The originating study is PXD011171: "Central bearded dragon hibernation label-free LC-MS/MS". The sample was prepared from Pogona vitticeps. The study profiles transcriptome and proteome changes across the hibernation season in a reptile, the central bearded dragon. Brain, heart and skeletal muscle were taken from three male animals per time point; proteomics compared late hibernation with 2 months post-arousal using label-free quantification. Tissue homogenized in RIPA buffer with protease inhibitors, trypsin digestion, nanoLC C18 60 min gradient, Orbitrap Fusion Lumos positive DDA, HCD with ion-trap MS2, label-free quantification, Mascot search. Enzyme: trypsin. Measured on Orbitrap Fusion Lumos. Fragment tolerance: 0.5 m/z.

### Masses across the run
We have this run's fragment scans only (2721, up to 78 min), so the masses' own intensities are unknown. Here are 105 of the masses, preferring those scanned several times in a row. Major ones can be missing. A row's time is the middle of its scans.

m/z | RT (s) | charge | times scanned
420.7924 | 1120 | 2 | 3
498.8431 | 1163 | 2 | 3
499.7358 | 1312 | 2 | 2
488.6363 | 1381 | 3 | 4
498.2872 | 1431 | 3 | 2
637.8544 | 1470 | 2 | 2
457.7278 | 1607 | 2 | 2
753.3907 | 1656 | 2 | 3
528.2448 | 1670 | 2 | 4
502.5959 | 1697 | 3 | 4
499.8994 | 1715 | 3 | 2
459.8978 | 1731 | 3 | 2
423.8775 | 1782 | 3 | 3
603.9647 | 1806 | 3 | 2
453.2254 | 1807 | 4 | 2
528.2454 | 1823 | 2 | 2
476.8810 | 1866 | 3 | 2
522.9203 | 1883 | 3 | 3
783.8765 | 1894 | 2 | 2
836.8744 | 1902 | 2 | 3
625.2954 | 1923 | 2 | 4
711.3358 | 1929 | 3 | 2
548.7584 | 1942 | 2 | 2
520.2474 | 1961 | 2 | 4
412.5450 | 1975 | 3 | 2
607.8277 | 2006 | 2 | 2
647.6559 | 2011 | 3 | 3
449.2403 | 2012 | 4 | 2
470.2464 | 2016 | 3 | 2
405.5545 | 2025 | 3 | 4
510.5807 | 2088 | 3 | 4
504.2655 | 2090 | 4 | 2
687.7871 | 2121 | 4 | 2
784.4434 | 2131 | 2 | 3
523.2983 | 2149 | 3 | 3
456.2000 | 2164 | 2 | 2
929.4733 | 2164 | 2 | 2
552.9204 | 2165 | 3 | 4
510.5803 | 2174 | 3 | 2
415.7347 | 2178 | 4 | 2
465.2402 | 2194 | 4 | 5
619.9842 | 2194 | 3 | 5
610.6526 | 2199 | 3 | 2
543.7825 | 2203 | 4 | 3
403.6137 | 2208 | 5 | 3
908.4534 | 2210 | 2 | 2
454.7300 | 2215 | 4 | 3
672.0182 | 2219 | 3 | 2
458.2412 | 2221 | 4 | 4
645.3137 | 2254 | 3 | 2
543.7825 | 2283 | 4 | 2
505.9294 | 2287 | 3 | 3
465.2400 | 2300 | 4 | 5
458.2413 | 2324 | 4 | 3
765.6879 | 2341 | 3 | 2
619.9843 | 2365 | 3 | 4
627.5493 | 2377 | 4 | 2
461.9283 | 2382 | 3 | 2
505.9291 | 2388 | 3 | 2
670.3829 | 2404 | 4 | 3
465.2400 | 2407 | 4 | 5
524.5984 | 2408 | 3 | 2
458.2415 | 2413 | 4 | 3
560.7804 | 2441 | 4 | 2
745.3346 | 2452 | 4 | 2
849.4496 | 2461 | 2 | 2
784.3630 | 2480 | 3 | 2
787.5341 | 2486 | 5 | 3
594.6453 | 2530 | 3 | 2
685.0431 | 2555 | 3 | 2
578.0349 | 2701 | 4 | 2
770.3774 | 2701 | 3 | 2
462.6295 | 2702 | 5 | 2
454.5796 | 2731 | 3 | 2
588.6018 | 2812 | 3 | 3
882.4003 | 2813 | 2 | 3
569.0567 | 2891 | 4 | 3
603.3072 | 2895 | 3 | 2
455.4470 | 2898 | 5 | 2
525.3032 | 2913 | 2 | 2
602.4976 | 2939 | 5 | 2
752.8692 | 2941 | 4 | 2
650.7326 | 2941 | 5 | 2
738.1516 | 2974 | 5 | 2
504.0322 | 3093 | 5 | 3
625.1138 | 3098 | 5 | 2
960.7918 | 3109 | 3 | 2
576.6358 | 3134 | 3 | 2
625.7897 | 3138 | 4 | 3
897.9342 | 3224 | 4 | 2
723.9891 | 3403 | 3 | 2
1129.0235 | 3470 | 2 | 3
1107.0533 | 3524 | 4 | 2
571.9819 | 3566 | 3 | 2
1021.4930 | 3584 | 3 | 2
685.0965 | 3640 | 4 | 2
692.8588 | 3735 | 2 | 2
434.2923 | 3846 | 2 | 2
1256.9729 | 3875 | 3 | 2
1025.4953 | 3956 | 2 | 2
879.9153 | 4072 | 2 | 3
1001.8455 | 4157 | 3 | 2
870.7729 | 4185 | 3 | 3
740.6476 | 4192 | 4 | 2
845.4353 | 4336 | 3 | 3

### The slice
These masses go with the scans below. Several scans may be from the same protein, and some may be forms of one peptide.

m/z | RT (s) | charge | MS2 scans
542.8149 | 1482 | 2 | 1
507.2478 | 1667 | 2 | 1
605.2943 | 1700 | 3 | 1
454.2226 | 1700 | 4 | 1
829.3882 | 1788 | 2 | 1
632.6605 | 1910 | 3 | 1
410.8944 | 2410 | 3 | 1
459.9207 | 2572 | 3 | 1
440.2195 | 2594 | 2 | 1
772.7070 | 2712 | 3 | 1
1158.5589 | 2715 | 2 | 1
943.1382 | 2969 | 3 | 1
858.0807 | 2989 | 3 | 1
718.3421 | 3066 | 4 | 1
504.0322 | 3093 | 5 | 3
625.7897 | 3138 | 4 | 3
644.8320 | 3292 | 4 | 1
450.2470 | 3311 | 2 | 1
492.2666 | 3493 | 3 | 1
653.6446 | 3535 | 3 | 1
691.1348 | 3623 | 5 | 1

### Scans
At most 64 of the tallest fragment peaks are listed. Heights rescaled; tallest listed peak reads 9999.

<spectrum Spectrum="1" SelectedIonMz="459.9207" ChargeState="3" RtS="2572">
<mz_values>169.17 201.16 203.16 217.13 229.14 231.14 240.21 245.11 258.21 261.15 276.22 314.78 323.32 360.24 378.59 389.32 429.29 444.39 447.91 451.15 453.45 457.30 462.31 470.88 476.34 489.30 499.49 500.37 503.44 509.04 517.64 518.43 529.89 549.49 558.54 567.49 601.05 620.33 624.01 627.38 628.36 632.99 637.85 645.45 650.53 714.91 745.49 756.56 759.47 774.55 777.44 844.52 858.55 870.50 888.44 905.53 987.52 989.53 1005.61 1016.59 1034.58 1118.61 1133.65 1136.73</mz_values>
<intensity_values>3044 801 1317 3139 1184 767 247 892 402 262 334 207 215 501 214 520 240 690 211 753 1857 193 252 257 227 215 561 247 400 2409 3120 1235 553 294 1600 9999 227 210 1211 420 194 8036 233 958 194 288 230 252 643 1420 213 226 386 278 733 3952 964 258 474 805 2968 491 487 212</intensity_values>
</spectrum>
Candidate: LMVEMEKKLEK
Assignment confidence: 0.99
Source protein: Creatine kinase M-type (CKM, A0A6J0T6F6)
Annotation:
m/z 217.13: a2
m/z 245.11: b2
m/z 258.21: y2-18
m/z 276.22: y2
m/z 323.32: y5^2
m/z 389.32: y3
m/z 453.45: y7^2
m/z 509.04: y8-18^2
m/z 517.64: y8^2
m/z 558.54: y9-18^2
m/z 567.49: y9^2
m/z 624.01: y10-18^2
m/z 632.99: y10^2
m/z 645.45: y5
m/z 774.55: y6
m/z 905.53: y7
m/z 989.53: b8
m/z 1016.59: y8-18
m/z 1034.58: y8
m/z 1133.65: y9

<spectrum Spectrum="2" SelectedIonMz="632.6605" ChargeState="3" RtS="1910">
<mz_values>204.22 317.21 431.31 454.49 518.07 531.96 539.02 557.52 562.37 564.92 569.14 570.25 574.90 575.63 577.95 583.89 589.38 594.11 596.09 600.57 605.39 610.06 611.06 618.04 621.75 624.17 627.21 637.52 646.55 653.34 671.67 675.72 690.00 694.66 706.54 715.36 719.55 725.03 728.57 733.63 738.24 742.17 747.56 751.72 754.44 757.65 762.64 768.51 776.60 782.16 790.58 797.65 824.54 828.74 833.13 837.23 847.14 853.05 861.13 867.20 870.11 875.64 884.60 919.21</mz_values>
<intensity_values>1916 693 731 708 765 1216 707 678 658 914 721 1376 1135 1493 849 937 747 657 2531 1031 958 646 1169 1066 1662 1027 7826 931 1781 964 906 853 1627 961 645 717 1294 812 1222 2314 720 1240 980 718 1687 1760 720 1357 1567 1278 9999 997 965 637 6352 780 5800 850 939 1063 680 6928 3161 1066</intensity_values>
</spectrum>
Candidate: RAASRQAASYQTSSNLGK
Assignment confidence: 0.99
Source protein: Myomesin-2 (MYOM2, A0A6J0SPQ0)
Annotation:
m/z 204.22: y2
m/z 317.21: y3
m/z 431.31: y4
m/z 531.96: b10^2
m/z 596.09: b11^2
m/z 605.39: y6
m/z 637.52: b12-18^2
m/z 646.55: b12^2
m/z 653.34: b6-17
m/z 690.00: b13^2
m/z 706.54: y7
m/z 733.63: b14^2
m/z 790.58: b15^2
m/z 847.14: b16^2
m/z 875.64: b17^2

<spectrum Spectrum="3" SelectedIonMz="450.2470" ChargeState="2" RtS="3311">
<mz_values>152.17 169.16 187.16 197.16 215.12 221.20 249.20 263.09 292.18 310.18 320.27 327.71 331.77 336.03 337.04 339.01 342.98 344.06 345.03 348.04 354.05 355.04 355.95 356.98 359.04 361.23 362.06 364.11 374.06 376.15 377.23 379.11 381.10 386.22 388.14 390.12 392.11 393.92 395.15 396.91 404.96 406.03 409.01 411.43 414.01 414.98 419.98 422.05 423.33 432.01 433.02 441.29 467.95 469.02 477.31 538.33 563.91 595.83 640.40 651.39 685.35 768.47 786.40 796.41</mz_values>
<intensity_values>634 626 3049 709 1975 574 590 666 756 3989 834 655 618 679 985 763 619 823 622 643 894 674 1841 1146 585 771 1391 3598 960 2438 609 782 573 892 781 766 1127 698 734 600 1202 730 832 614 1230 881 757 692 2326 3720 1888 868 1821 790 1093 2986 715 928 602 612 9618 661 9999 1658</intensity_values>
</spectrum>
Candidate: LTFDIYK
Assignment confidence: 0.98
Source protein: Creatine kinase M-type (CKM, A0A6J0T6F6)
Annotation:
m/z 187.16: a2
m/z 197.16: b2-18
m/z 215.12: b2
m/z 292.18: y2-18
m/z 310.18: y2
m/z 362.06: b3
m/z 423.33: y3
m/z 441.29: parent-18^2
m/z 477.31: b4
m/z 538.33: y4
m/z 685.35: y5
m/z 768.47: y6-18
m/z 786.40: y6

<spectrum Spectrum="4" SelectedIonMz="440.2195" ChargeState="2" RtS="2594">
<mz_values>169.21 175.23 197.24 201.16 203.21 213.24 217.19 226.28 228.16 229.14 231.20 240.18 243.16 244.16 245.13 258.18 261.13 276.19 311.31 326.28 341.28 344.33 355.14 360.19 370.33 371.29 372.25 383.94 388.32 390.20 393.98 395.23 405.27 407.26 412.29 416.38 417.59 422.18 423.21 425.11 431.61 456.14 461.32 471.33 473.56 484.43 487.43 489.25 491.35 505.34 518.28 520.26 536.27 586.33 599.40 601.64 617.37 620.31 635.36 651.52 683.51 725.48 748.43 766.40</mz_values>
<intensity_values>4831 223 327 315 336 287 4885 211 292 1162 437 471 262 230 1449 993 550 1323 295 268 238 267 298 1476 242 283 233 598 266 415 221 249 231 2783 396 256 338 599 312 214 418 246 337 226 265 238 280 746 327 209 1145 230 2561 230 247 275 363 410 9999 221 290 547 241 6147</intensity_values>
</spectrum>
Compared with scan 1, the neutral mass is about 498.32 Da lighter. The peaks in common include that scan's b2 and y2. Moved by the same mass: scan 1's y7 to 407.26 (y3 here), y8 to 536.27 (y4 here), y9 to 635.36 (y5 here).
Candidate: LMVEMEK
Assignment confidence: 0.98
Source protein: Creatine kinase M-type (CKM, A0A6J0T6F6)
Annotation:
m/z 217.19: a2
m/z 245.13: b2
m/z 258.18: y2-18
m/z 276.19: y2
m/z 326.28: b3-18
m/z 344.33: b3
m/z 390.20: y3-17
m/z 407.26: y3
m/z 518.28: y4-18
m/z 536.27: y4
m/z 586.33: b5-18
m/z 617.37: y5-18
m/z 635.36: y5
m/z 748.43: y6-18
m/z 766.40: y6

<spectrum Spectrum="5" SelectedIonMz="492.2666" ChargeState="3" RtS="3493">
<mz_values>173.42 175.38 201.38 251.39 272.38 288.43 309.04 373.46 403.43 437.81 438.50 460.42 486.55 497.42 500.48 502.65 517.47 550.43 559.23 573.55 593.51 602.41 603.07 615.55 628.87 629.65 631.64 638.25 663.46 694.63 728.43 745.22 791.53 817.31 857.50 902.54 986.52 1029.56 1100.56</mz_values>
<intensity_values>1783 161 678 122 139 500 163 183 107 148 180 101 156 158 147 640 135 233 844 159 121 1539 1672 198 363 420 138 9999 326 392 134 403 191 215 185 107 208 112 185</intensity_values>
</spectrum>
Candidate: SLASLEEELRTAR
Assignment confidence: 0.99
Source protein: Myomesin-2 (MYOM2, A0A6J0SPQ0)
Annotation:
m/z 173.42: a2
m/z 201.38: b2
m/z 502.65: y8^2
m/z 559.23: y9^2
m/z 602.41: y10^2
m/z 638.25: y11^2
m/z 694.63: y12^2

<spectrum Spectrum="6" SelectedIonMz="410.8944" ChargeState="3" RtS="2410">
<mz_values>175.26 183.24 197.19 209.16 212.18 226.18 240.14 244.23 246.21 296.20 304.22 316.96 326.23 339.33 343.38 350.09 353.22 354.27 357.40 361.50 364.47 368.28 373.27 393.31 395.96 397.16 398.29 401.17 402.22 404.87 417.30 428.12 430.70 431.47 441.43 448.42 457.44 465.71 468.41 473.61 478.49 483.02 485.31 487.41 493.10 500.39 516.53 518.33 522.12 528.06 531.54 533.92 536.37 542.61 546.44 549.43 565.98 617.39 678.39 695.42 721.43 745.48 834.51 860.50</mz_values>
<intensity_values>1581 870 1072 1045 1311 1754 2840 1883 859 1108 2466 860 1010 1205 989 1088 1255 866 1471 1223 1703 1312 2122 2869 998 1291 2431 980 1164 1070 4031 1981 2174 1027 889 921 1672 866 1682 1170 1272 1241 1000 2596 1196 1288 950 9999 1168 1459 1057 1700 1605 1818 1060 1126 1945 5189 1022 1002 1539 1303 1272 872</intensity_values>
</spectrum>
Candidate: EQLDKVTIER
Assignment confidence: 0.99
Source protein: Myomesin-2 (MYOM2, A0A6J0SPQ0)
Annotation:
m/z 175.26: y1
m/z 240.14: b2-18
m/z 304.22: y2
m/z 353.22: b3-18
m/z 357.40: b6^2
m/z 373.27: y6^2
m/z 417.30: y3
m/z 430.70: y7^2
m/z 487.41: y8^2
m/z 518.33: y4
m/z 617.39: y5
m/z 695.42: b6-18
m/z 745.48: y6
m/z 860.50: y7

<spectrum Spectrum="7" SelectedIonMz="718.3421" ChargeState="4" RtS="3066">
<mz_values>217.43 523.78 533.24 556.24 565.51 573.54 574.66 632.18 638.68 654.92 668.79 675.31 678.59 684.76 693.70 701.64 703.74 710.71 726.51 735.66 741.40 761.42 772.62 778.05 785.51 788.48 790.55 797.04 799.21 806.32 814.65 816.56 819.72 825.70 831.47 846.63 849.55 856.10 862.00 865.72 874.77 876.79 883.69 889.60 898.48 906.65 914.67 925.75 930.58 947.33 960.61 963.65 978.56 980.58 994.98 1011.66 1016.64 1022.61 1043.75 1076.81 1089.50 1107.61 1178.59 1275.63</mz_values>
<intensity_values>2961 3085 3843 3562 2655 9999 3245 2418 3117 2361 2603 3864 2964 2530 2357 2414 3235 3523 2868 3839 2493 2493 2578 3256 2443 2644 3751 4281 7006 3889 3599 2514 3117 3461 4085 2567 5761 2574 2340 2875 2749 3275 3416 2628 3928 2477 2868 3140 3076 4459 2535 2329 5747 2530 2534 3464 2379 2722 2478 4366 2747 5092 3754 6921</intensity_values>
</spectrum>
Candidate: PFGNTHNKYKM[Oxidation]NFPAEEEFPDLTK
Assignment confidence: 0.90
Source protein: Creatine kinase M-type (CKM, A0A6J0T6F6)
Annotation:
m/z 573.54: y5
m/z 574.66: y5 M+1
m/z 785.51: y19^3
m/z 849.55: y7
m/z 906.65: y15^2
m/z 947.33: b16^2
m/z 960.61: y8-18
m/z 978.56: y8
m/z 1011.66: b17^2
m/z 1089.50: y9-18
m/z 1107.61: y9
m/z 1178.59: y10
m/z 1275.63: y11

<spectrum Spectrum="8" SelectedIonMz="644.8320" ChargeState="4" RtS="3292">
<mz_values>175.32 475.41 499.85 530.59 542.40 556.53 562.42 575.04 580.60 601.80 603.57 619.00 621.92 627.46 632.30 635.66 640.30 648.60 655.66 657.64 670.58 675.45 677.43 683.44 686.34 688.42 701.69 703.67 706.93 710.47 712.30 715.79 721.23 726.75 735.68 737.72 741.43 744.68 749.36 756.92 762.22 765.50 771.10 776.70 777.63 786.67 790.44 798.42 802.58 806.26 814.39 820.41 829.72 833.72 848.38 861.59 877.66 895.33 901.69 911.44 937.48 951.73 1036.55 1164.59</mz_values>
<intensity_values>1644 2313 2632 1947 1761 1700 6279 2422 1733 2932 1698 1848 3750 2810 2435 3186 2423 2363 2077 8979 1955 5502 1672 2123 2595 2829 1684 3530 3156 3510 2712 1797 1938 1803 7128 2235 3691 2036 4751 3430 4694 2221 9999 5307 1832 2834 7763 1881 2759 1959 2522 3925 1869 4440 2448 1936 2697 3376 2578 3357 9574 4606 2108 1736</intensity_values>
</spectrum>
Candidate: LQKRGTGGVDTEAVGAVFDISNADR
Assignment confidence: 0.99
Source protein: Creatine kinase M-type (CKM, A0A6J0T6F6)
Annotation:
m/z 175.32: y1
m/z 475.41: y4
m/z 562.42: y5
m/z 621.92: b12^2
m/z 632.30: y12^2
m/z 648.60: b13-18^2
m/z 657.64: b13^2
m/z 675.45: y6
m/z 701.69: b21^3
m/z 706.93: b14^2
m/z 735.68: b15^2
m/z 741.43: b7
m/z 771.10: b16^2
m/z 790.44: y7
m/z 798.42: b8
m/z 820.41: b17^2
m/z 937.48: y8
m/z 951.73: b19^2
m/z 1036.55: y9
m/z 1164.59: y11

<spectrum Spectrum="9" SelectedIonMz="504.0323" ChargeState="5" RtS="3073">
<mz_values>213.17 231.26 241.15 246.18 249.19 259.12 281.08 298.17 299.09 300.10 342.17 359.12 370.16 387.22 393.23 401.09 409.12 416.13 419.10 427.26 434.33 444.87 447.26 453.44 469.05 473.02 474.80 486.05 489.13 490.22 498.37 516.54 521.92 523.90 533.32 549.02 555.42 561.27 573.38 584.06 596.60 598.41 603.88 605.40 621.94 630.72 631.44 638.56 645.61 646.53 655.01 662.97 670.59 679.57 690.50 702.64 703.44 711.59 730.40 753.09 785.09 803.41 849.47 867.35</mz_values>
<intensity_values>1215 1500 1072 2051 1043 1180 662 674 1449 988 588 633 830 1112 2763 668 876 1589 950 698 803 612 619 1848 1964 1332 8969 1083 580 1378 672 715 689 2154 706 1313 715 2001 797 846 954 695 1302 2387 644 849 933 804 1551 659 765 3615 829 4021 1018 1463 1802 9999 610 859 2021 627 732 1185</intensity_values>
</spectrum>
Candidate: MNFPAEEEFPDLTKHNNHM[Oxidation]AK
Assignment confidence: 0.98
Source protein: Creatine kinase M-type (CKM, A0A6J0T6F6)
Annotation:
m/z 246.18: b2
m/z 393.23: b3
m/z 434.33: y7^2
m/z 474.80: y12^3 or b8^2
m/z 490.22: b4
m/z 498.37: y8^2
m/z 523.90: y13^3
m/z 549.02: y9^2
m/z 561.27: b5
m/z 605.40: y10^2
m/z 662.97: y11^2
m/z 690.50: b6
m/z 711.59: y12^2
m/z 730.40: y6
m/z 785.09: y13^2
m/z 867.35: y7

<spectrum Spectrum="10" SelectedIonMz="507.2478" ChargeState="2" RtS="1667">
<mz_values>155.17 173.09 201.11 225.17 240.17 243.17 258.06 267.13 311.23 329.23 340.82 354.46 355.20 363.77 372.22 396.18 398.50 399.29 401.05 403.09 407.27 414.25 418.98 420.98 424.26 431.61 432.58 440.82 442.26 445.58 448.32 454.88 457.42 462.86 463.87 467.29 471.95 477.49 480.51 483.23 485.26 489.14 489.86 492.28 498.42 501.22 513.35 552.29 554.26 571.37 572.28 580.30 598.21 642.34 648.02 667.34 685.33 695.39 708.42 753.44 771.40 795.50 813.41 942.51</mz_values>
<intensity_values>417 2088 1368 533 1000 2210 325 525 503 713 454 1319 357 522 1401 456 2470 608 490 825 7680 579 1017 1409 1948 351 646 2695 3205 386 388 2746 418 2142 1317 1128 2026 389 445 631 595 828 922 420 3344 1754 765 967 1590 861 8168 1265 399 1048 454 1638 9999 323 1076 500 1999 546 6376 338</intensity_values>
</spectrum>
Candidate: AEKLAEEHS
Assignment confidence: 0.99
Source protein: ATP synthase subunit beta (ATP5F1B, A0A6J0SV67)
Annotation:
m/z 173.09: a2
m/z 201.11: b2
m/z 225.17: y2-18
m/z 243.17: y2
m/z 311.23: b3-18
m/z 329.23: b3
m/z 372.22: y3
m/z 407.27: y7^2
m/z 414.25: a4
m/z 424.26: b4-18
m/z 442.26: b4
m/z 454.88: b8^2
m/z 462.86: y8-18^2
m/z 471.95: y8^2
m/z 483.23: y4-18
m/z 498.42: parent-18^2
m/z 501.22: y4
m/z 513.35: b5
m/z 554.26: y5-18
m/z 572.28: y5
m/z 642.34: b6
m/z 667.34: y6-18
m/z 685.33: y6
m/z 753.44: b7-18
m/z 771.40: b7
m/z 795.50: y7-18
m/z 813.41: y7
m/z 942.51: y8

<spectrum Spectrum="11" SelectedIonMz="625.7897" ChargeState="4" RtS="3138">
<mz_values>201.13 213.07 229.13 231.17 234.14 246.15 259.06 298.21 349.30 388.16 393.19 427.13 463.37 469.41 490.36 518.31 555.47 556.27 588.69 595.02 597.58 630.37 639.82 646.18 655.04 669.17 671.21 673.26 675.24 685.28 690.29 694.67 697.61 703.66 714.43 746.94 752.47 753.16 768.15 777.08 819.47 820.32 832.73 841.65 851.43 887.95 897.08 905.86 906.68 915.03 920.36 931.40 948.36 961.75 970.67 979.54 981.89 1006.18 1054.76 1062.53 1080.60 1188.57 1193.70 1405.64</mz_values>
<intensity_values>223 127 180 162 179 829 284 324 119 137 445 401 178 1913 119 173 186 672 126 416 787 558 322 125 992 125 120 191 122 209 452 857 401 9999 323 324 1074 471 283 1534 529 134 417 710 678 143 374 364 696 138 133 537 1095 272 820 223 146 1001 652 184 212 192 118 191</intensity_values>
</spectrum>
Compared with scan 9, the neutral mass is about 16.00 Da lighter. The peaks in common include scan 9's b2, b3 and b6. Shifted by that mass, divided by the ion's charge: scan 9's y6 to 714.43, y7 to 851.43, y10^2 to 597.58, y11^2 to 655.04, y13^2 to 777.08.
Candidate: MNFPAEEEFPDLTKHNNHMAK
Assignment confidence: 0.99
Source protein: Creatine kinase M-type (CKM, A0A6J0T6F6)
Annotation:
m/z 201.13: y2-17
m/z 246.15: b2
m/z 393.19: b3
m/z 469.41: y12^3
m/z 597.58: y10^2
m/z 655.04: y11^2
m/z 690.29: b6
m/z 694.67: y12-18^2
m/z 703.66: y12^2 or y18^3
m/z 714.43: y6
m/z 752.47: b13-18^2 or y19^3
m/z 777.08: y13^2
m/z 819.47: b7
m/z 820.32: b7 M+1
m/z 841.65: y14^2
m/z 851.43: y7
m/z 897.08: y15-18^2
m/z 905.86: y15^2
m/z 931.40: b8-17
m/z 948.36: b8
m/z 970.67: y16^2
m/z 979.54: y8
m/z 1006.18: y17^2
m/z 1054.76: y18^2
m/z 1080.60: y9
m/z 1193.70: y10

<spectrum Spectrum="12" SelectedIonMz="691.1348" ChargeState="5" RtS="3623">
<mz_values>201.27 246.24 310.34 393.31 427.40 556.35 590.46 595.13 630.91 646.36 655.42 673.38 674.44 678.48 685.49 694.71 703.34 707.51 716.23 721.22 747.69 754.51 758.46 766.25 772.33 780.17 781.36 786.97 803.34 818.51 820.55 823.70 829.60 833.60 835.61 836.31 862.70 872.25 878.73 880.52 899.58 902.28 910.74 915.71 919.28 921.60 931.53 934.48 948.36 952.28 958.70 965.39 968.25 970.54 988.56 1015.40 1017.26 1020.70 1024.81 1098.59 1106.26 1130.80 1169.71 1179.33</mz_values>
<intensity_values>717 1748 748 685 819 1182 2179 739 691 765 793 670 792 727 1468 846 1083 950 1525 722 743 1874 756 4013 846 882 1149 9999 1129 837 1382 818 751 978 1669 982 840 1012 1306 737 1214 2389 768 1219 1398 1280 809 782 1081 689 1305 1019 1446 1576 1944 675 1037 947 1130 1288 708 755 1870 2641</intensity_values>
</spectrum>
Compared with scan 11, this peptide measures about 951.51 Da heavier. The peaks in common include scan 11's b2, b3 and b8. Moved by the same mass, divided by the ion's charge: that scan's y11^2 to 1130.80 (y19^2 here).
Candidate: MNFPAEEEFPDLTKHNNHMAKALTFDIYK
Assignment confidence: 0.99
Source protein: Creatine kinase M-type (CKM, A0A6J0T6F6)
Annotation:
m/z 246.24: b2
m/z 310.34: y2
m/z 393.31: b3
m/z 556.35: y14^3
m/z 673.38: b6-17
m/z 685.49: y5
m/z 754.51: y19^3
m/z 833.60: y14^2
m/z 835.61: y21^3
m/z 878.73: y22^3
m/z 899.58: y7
m/z 902.28: y15^2
m/z 948.36: b8
m/z 970.54: y8
m/z 988.56: y25^3
m/z 1020.70: y26^3
m/z 1098.59: y9
m/z 1130.80: y19^2
m/z 1169.71: y10
m/z 1179.33: y20^2

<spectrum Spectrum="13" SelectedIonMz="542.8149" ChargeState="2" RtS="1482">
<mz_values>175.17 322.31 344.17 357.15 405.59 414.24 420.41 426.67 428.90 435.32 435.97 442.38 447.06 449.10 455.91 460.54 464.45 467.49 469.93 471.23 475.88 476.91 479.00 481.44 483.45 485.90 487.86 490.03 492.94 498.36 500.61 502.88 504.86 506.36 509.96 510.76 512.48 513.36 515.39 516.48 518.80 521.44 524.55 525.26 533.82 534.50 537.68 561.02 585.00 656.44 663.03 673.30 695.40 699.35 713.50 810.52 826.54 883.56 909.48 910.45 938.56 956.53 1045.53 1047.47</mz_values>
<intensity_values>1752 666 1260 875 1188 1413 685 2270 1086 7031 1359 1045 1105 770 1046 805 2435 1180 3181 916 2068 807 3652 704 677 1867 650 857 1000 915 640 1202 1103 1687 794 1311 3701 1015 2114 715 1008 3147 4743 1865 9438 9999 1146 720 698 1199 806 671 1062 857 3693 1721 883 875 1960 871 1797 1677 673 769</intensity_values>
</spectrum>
Candidate: GGSGLGPRKQK
Assignment confidence: 0.99
Source protein: Eukaryotic translation initiation factor 4H (EIF4H, A0ABM5EN12)
Annotation:
m/z 442.38: y8^2
m/z 469.93: b10^2
m/z 485.90: y9^2
m/z 533.82: parent-18^2
m/z 656.44: y5
m/z 713.50: y6
m/z 810.52: b9
m/z 826.54: y7
m/z 883.56: y8
m/z 938.56: b10

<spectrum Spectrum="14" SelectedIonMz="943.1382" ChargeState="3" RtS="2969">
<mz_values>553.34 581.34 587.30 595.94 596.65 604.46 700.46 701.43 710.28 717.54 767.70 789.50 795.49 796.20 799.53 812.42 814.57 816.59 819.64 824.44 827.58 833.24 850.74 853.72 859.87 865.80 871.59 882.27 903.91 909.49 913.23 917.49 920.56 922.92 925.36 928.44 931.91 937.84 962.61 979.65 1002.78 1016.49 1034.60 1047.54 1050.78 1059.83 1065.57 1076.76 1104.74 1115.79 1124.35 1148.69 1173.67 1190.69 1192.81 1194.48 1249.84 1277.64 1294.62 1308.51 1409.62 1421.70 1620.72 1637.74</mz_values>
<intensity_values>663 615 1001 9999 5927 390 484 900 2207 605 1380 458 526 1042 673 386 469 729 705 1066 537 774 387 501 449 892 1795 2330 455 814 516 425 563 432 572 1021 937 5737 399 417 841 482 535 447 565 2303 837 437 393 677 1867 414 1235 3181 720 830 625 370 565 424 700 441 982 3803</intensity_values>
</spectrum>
Candidate: TDLNHENLKGGDDLDPNYVLSSRVR
Assignment confidence: 0.99
Source protein: Creatine kinase M-type (CKM, A0A6J0T6F6)
Annotation:
m/z 581.34: b5
m/z 587.30: y5-17
m/z 595.94: y10^2
m/z 604.46: y5
m/z 700.46: y6-17
m/z 710.28: b6
m/z 717.54: y6
m/z 767.70: y13^2
m/z 799.53: y7-17
m/z 816.59: y7
m/z 819.64: b15^2
m/z 824.44: b7
m/z 882.27: y16^2
m/z 909.49: a8 or y24^3
m/z 962.61: y8-17
m/z 979.65: y8
m/z 1002.78: y18^2
m/z 1059.83: y19^2
m/z 1065.57: b9
m/z 1124.35: y20^2
m/z 1173.67: y10-17
m/z 1190.69: y10
m/z 1192.81: y21^2
m/z 1249.84: y22^2
m/z 1294.62: b12
m/z 1409.62: b13
m/z 1620.72: b15-17
m/z 1637.74: b15

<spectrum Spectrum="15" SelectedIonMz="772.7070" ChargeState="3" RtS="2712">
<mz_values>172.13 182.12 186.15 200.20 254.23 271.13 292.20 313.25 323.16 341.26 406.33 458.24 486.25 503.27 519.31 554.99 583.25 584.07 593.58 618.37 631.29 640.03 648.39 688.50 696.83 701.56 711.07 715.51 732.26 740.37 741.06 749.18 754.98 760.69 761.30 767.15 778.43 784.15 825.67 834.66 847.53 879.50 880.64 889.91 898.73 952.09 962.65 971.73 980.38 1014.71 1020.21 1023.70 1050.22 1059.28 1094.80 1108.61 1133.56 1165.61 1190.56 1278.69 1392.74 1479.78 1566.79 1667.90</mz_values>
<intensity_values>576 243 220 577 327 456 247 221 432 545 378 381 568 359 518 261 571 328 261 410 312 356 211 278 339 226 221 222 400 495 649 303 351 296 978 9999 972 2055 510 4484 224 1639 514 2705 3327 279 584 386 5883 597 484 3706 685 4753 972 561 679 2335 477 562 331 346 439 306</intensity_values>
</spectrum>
Candidate: QAASYQTSSNLGKTTC[Carbamidomethyl]VLC[Carbamidomethyl]AR
Assignment confidence: 0.99
Source protein: Myomesin-2 (MYOM2, A0A6J0SPQ0)
Annotation:
m/z 172.13: a2
m/z 182.12: b2-18
m/z 200.20: b2
m/z 254.23: b3-17
m/z 271.13: b3
m/z 341.26: b4-17
m/z 406.33: y3
m/z 503.27: b5-18
m/z 519.31: y4
m/z 554.99: y9^2
m/z 583.25: y10^2
m/z 618.37: y5
m/z 640.03: y11^2
m/z 696.83: y12^2
m/z 740.37: y13^2
m/z 767.15: parent-18^3
m/z 778.43: y6
m/z 784.15: y14^2
m/z 834.66: y15^2
m/z 879.50: y7
m/z 880.64: y7 M+1
m/z 889.91: y16-17^2 or y16-18^2
m/z 898.73: y16^2
m/z 980.38: y8 or y17^2
m/z 1023.70: y18^2
m/z 1059.28: y19^2
m/z 1094.80: y20^2
m/z 1108.61: y9
m/z 1133.56: b11-18
m/z 1165.61: y10
m/z 1190.56: b12-18
m/z 1278.69: y11
m/z 1392.74: y12
m/z 1479.78: y13
m/z 1566.79: y14
m/z 1667.90: y15

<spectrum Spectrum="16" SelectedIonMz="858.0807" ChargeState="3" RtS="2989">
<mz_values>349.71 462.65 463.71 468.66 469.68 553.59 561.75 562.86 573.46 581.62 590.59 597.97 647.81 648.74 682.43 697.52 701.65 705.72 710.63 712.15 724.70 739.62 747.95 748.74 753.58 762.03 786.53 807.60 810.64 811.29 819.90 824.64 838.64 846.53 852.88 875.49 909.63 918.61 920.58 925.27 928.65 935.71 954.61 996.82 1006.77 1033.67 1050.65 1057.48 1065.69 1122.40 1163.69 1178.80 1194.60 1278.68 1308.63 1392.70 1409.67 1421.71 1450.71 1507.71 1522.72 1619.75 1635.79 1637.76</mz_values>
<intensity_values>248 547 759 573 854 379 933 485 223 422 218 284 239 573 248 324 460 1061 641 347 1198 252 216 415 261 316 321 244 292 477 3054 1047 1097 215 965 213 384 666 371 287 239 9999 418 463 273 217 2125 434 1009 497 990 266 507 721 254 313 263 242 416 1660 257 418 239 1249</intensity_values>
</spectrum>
Compared with scan 14, this peptide measures about 255.17 Da lighter. Recurring here: that scan's b9, b13 and b15. Moved by the same mass, divided by the ion's charge: that scan's y8 to 724.70 (y6 here), y10 to 935.71 (y8 here), y20^2 to 996.82 (y18^2 here), y22^2 to 1122.40 (y20^2 here).
Candidate: TDLNHENLKGGDDLDPNYVLSSR
Assignment confidence: 0.99
Source protein: Creatine kinase M-type (CKM, A0A6J0T6F6)
Annotation:
m/z 469.68: b8^2
m/z 561.75: y5 or b10^2
m/z 590.59: b11^2
m/z 697.52: y12^2
m/z 705.72: b13^2
m/z 724.70: y6
m/z 762.03: b14^2
m/z 824.64: b7 or y22^3
m/z 838.64: y7
m/z 918.61: y8-17
m/z 920.58: b8-17
m/z 925.27: b17^2
m/z 935.71: y8
m/z 996.82: y18^2
m/z 1006.77: b18^2
m/z 1033.67: y9-17
m/z 1050.65: y9
m/z 1065.69: b9
m/z 1122.40: y20^2
m/z 1163.69: y10
m/z 1178.80: y21^2
m/z 1278.68: y11
m/z 1409.67: b13
m/z 1450.71: y13
m/z 1507.71: y14
m/z 1637.76: b15

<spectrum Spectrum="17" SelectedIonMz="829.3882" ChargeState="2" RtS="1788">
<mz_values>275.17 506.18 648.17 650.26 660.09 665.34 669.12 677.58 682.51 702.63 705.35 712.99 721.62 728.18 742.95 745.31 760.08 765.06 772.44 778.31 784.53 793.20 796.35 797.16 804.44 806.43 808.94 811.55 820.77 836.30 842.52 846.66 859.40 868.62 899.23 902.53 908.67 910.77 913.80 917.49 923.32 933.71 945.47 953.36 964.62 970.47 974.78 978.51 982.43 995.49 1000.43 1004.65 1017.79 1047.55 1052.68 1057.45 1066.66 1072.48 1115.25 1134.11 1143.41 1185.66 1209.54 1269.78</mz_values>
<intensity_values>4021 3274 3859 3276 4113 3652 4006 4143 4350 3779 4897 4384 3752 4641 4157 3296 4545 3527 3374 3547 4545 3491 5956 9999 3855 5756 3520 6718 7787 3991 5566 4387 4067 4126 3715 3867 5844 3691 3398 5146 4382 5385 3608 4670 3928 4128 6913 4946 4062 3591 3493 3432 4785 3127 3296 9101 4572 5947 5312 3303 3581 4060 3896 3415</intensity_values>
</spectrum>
Candidate: SQEQKSQHWSEQR
Assignment confidence: 0.99
Source protein: Myomesin-2 (MYOM2, A0A6J0SPQ0)
Annotation:
m/z 705.35: y5
m/z 820.77: parent-18^2
m/z 842.52: y6
m/z 953.36: b8
m/z 970.47: y7
m/z 1057.45: y8
m/z 1185.66: y9

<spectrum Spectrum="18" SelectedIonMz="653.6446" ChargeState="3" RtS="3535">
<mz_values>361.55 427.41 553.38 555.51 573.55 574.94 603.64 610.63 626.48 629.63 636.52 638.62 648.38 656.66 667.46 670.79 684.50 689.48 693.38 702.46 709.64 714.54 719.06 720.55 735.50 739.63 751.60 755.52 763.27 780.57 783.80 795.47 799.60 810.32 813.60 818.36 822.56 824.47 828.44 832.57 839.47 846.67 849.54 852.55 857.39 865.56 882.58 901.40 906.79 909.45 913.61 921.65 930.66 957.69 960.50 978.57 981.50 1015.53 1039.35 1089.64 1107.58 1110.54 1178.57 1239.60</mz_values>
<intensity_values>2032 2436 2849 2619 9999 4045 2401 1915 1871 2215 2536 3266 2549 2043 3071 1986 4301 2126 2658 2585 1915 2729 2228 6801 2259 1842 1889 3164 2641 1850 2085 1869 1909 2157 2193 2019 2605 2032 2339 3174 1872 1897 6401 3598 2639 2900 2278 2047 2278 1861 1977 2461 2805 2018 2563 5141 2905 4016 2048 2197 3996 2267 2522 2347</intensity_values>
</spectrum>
Relative to scan 7, the neutral mass is about 911.43 Da lighter. Shared peaks include scan 7's y5, y7, y8, y9 and y10.
Candidate: YKMNFPAEEEFPDLTK
Assignment confidence: 0.99
Source protein: Creatine kinase M-type (CKM, A0A6J0T6F6)
Annotation:
m/z 573.55: y5
m/z 638.62: y11^2
m/z 684.50: b5
m/z 702.46: y6-18
m/z 720.55: y6
m/z 849.54: y7
m/z 852.55: b7
m/z 978.57: y8
m/z 981.50: b8
m/z 1089.64: y9-18
m/z 1107.58: y9
m/z 1110.54: b9
m/z 1178.57: y10
m/z 1239.60: b10

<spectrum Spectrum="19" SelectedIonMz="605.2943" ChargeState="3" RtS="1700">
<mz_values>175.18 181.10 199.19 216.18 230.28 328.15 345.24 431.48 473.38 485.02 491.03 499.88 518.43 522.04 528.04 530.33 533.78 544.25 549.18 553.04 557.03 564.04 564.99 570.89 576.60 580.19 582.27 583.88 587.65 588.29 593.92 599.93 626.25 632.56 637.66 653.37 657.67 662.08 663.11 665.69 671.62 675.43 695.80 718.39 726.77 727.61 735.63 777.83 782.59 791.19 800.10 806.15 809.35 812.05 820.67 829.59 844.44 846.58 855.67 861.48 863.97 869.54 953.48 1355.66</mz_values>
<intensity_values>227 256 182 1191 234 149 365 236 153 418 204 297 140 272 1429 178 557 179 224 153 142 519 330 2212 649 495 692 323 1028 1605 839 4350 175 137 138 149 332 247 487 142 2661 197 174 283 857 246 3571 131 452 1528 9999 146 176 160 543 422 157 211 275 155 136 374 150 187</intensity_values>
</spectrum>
Candidate: SQEQKSQHWSEQRR
Assignment confidence: 0.99
Source protein: Myomesin-2 (MYOM2, A0A6J0SPQ0)
Annotation:
m/z 175.18: y1
m/z 216.18: b2
m/z 230.28: y3^2
m/z 345.24: b3
m/z 431.48: y6^2
m/z 499.88: y7^2
m/z 528.04: y12-18^3 or y12-17^3
m/z 533.78: y12^3
m/z 564.04: y8^2
m/z 576.60: y13^3
m/z 588.29: y4
m/z 671.62: y10^2
m/z 726.77: y11-18^2 or y11-17^2
m/z 735.63: y11^2
m/z 791.19: y12-18^2
m/z 800.10: y12^2
m/z 820.67: b13^2
m/z 953.48: b8
m/z 1355.66: b11

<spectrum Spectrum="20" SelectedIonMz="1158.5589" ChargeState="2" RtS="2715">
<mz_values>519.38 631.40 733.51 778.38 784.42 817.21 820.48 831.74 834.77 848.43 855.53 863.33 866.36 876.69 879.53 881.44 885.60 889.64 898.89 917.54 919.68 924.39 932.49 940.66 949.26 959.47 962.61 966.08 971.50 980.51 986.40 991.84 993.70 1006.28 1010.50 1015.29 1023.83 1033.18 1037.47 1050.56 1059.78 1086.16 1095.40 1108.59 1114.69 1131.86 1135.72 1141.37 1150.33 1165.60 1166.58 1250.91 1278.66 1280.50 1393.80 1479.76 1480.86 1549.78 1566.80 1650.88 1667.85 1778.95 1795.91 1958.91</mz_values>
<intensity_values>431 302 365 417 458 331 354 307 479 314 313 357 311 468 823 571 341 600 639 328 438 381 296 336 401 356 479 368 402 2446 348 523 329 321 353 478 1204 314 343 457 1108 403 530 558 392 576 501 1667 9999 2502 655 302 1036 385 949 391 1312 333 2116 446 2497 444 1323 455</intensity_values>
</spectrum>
The same neutral mass as scan 15, in a different charge state and at about the same time. The peaks in common include scan 15's y7, y9, y10, y11, y13, y14, y15 and y18^2.
Candidate: QAASYQTSSNLGKTTC[Carbamidomethyl]VLC[Carbamidomethyl]AR
Assignment confidence: 0.99
Source protein: Myomesin-2 (MYOM2, A0A6J0SPQ0)
Annotation:
m/z 519.38: y4
m/z 631.40: b6-18
m/z 778.38: y6
m/z 820.48: b8-17
m/z 879.53: y7
m/z 924.39: b9
m/z 980.51: y8
m/z 1010.50: a10
m/z 1023.83: y18^2
m/z 1108.59: y9
m/z 1165.60: y10
m/z 1166.58: y10 M+1
m/z 1278.66: y11
m/z 1479.76: y13
m/z 1549.78: y14-17
m/z 1566.80: y14
m/z 1650.88: y15-17
m/z 1667.85: y15
m/z 1778.95: y16-17
m/z 1795.91: y16
m/z 1958.91: y17

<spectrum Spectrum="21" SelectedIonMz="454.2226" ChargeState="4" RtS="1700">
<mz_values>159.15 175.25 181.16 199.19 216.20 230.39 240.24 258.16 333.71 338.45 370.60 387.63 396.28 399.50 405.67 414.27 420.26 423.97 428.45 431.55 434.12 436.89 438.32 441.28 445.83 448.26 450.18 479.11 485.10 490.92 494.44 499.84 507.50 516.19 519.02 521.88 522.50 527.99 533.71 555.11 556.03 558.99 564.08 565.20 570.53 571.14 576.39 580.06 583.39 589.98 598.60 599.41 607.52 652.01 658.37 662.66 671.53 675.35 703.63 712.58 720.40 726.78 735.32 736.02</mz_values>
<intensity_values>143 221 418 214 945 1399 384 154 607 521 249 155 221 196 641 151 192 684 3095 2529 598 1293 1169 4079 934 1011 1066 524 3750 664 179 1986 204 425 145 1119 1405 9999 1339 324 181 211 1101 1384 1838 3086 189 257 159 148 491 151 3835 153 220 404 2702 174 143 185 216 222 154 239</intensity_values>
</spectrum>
Same neutral mass as scan 19, in a different charge state and at about the same time. Shared peaks include scan 19's b2, y1, y3^2, y6^2, y7^2, y8^2, y10^2 and y12^3.
Candidate: SQEQKSQHWSEQRR
Assignment confidence: 0.99
Source protein: Myomesin-2 (MYOM2, A0A6J0SPQ0)
Annotation:
m/z 175.25: y1
m/z 216.20: b2
m/z 230.39: y3^2
m/z 431.55: y6^2
m/z 441.28: y3-18
m/z 448.26: y10^3
m/z 499.84: y7^2
m/z 533.71: y12^3
m/z 564.08: y8^2
m/z 607.52: y9^2
m/z 658.37: y5-17
m/z 671.53: y10^2

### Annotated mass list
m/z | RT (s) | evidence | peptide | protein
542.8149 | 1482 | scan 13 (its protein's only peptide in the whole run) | GGSGLGPRKQK | EIF4H (rests on one peptide)
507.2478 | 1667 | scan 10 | AEKLAEEHS | ATP5F1B
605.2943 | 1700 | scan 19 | SQEQKSQHWSEQRR | MYOM2
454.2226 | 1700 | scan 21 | SQEQKSQHWSEQRR | MYOM2
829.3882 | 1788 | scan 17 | SQEQKSQHWSEQR | MYOM2
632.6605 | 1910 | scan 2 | RAASRQAASYQTSSNLGK | MYOM2
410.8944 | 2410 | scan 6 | EQLDKVTIER | MYOM2
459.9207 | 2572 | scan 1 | LMVEMEKKLEK | CKM
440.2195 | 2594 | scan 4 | LMVEMEK | CKM
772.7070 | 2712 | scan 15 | QAASYQTSSNLGKTTC[Carbamidomethyl]VLC[Carbamidomethyl]AR | MYOM2
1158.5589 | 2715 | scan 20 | QAASYQTSSNLGKTTC[Carbamidomethyl]VLC[Carbamidomethyl]AR | MYOM2
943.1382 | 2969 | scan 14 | TDLNHENLKGGDDLDPNYVLSSRVR | CKM
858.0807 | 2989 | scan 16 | TDLNHENLKGGDDLDPNYVLSSR | CKM
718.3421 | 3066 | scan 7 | PFGNTHNKYKM[Oxidation]NFPAEEEFPDLTK | CKM
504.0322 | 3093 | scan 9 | MNFPAEEEFPDLTKHNNHM[Oxidation]AK | CKM
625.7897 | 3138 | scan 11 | MNFPAEEEFPDLTKHNNHMAK | CKM
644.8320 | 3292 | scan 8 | LQKRGTGGVDTEAVGAVFDISNADR | CKM
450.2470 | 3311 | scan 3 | LTFDIYK | CKM
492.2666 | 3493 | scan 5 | SLASLEEELRTAR | MYOM2
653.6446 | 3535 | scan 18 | YKMNFPAEEEFPDLTK | CKM
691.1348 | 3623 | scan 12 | MNFPAEEEFPDLTKHNNHMAKALTFDIYK | CKM

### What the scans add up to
- Scans 1, 3, 4, 7, 8, 9, 11, 12, 14, 16 and 18: 10 peptides of Creatine kinase M-type (CKM, A0A6J0T6F6). These scans cover residues 2-40, 108-132, 317-341 and 359-369 of its 381 residues.
- Scans 2, 5, 6, 15, 17, 19, 20 and 21: 6 peptides of Myomesin-2 (MYOM2, A0A6J0SPQ0). These scans cover residues 36-61, 80-93, 99-111 and 116-125 of its 1454 residues.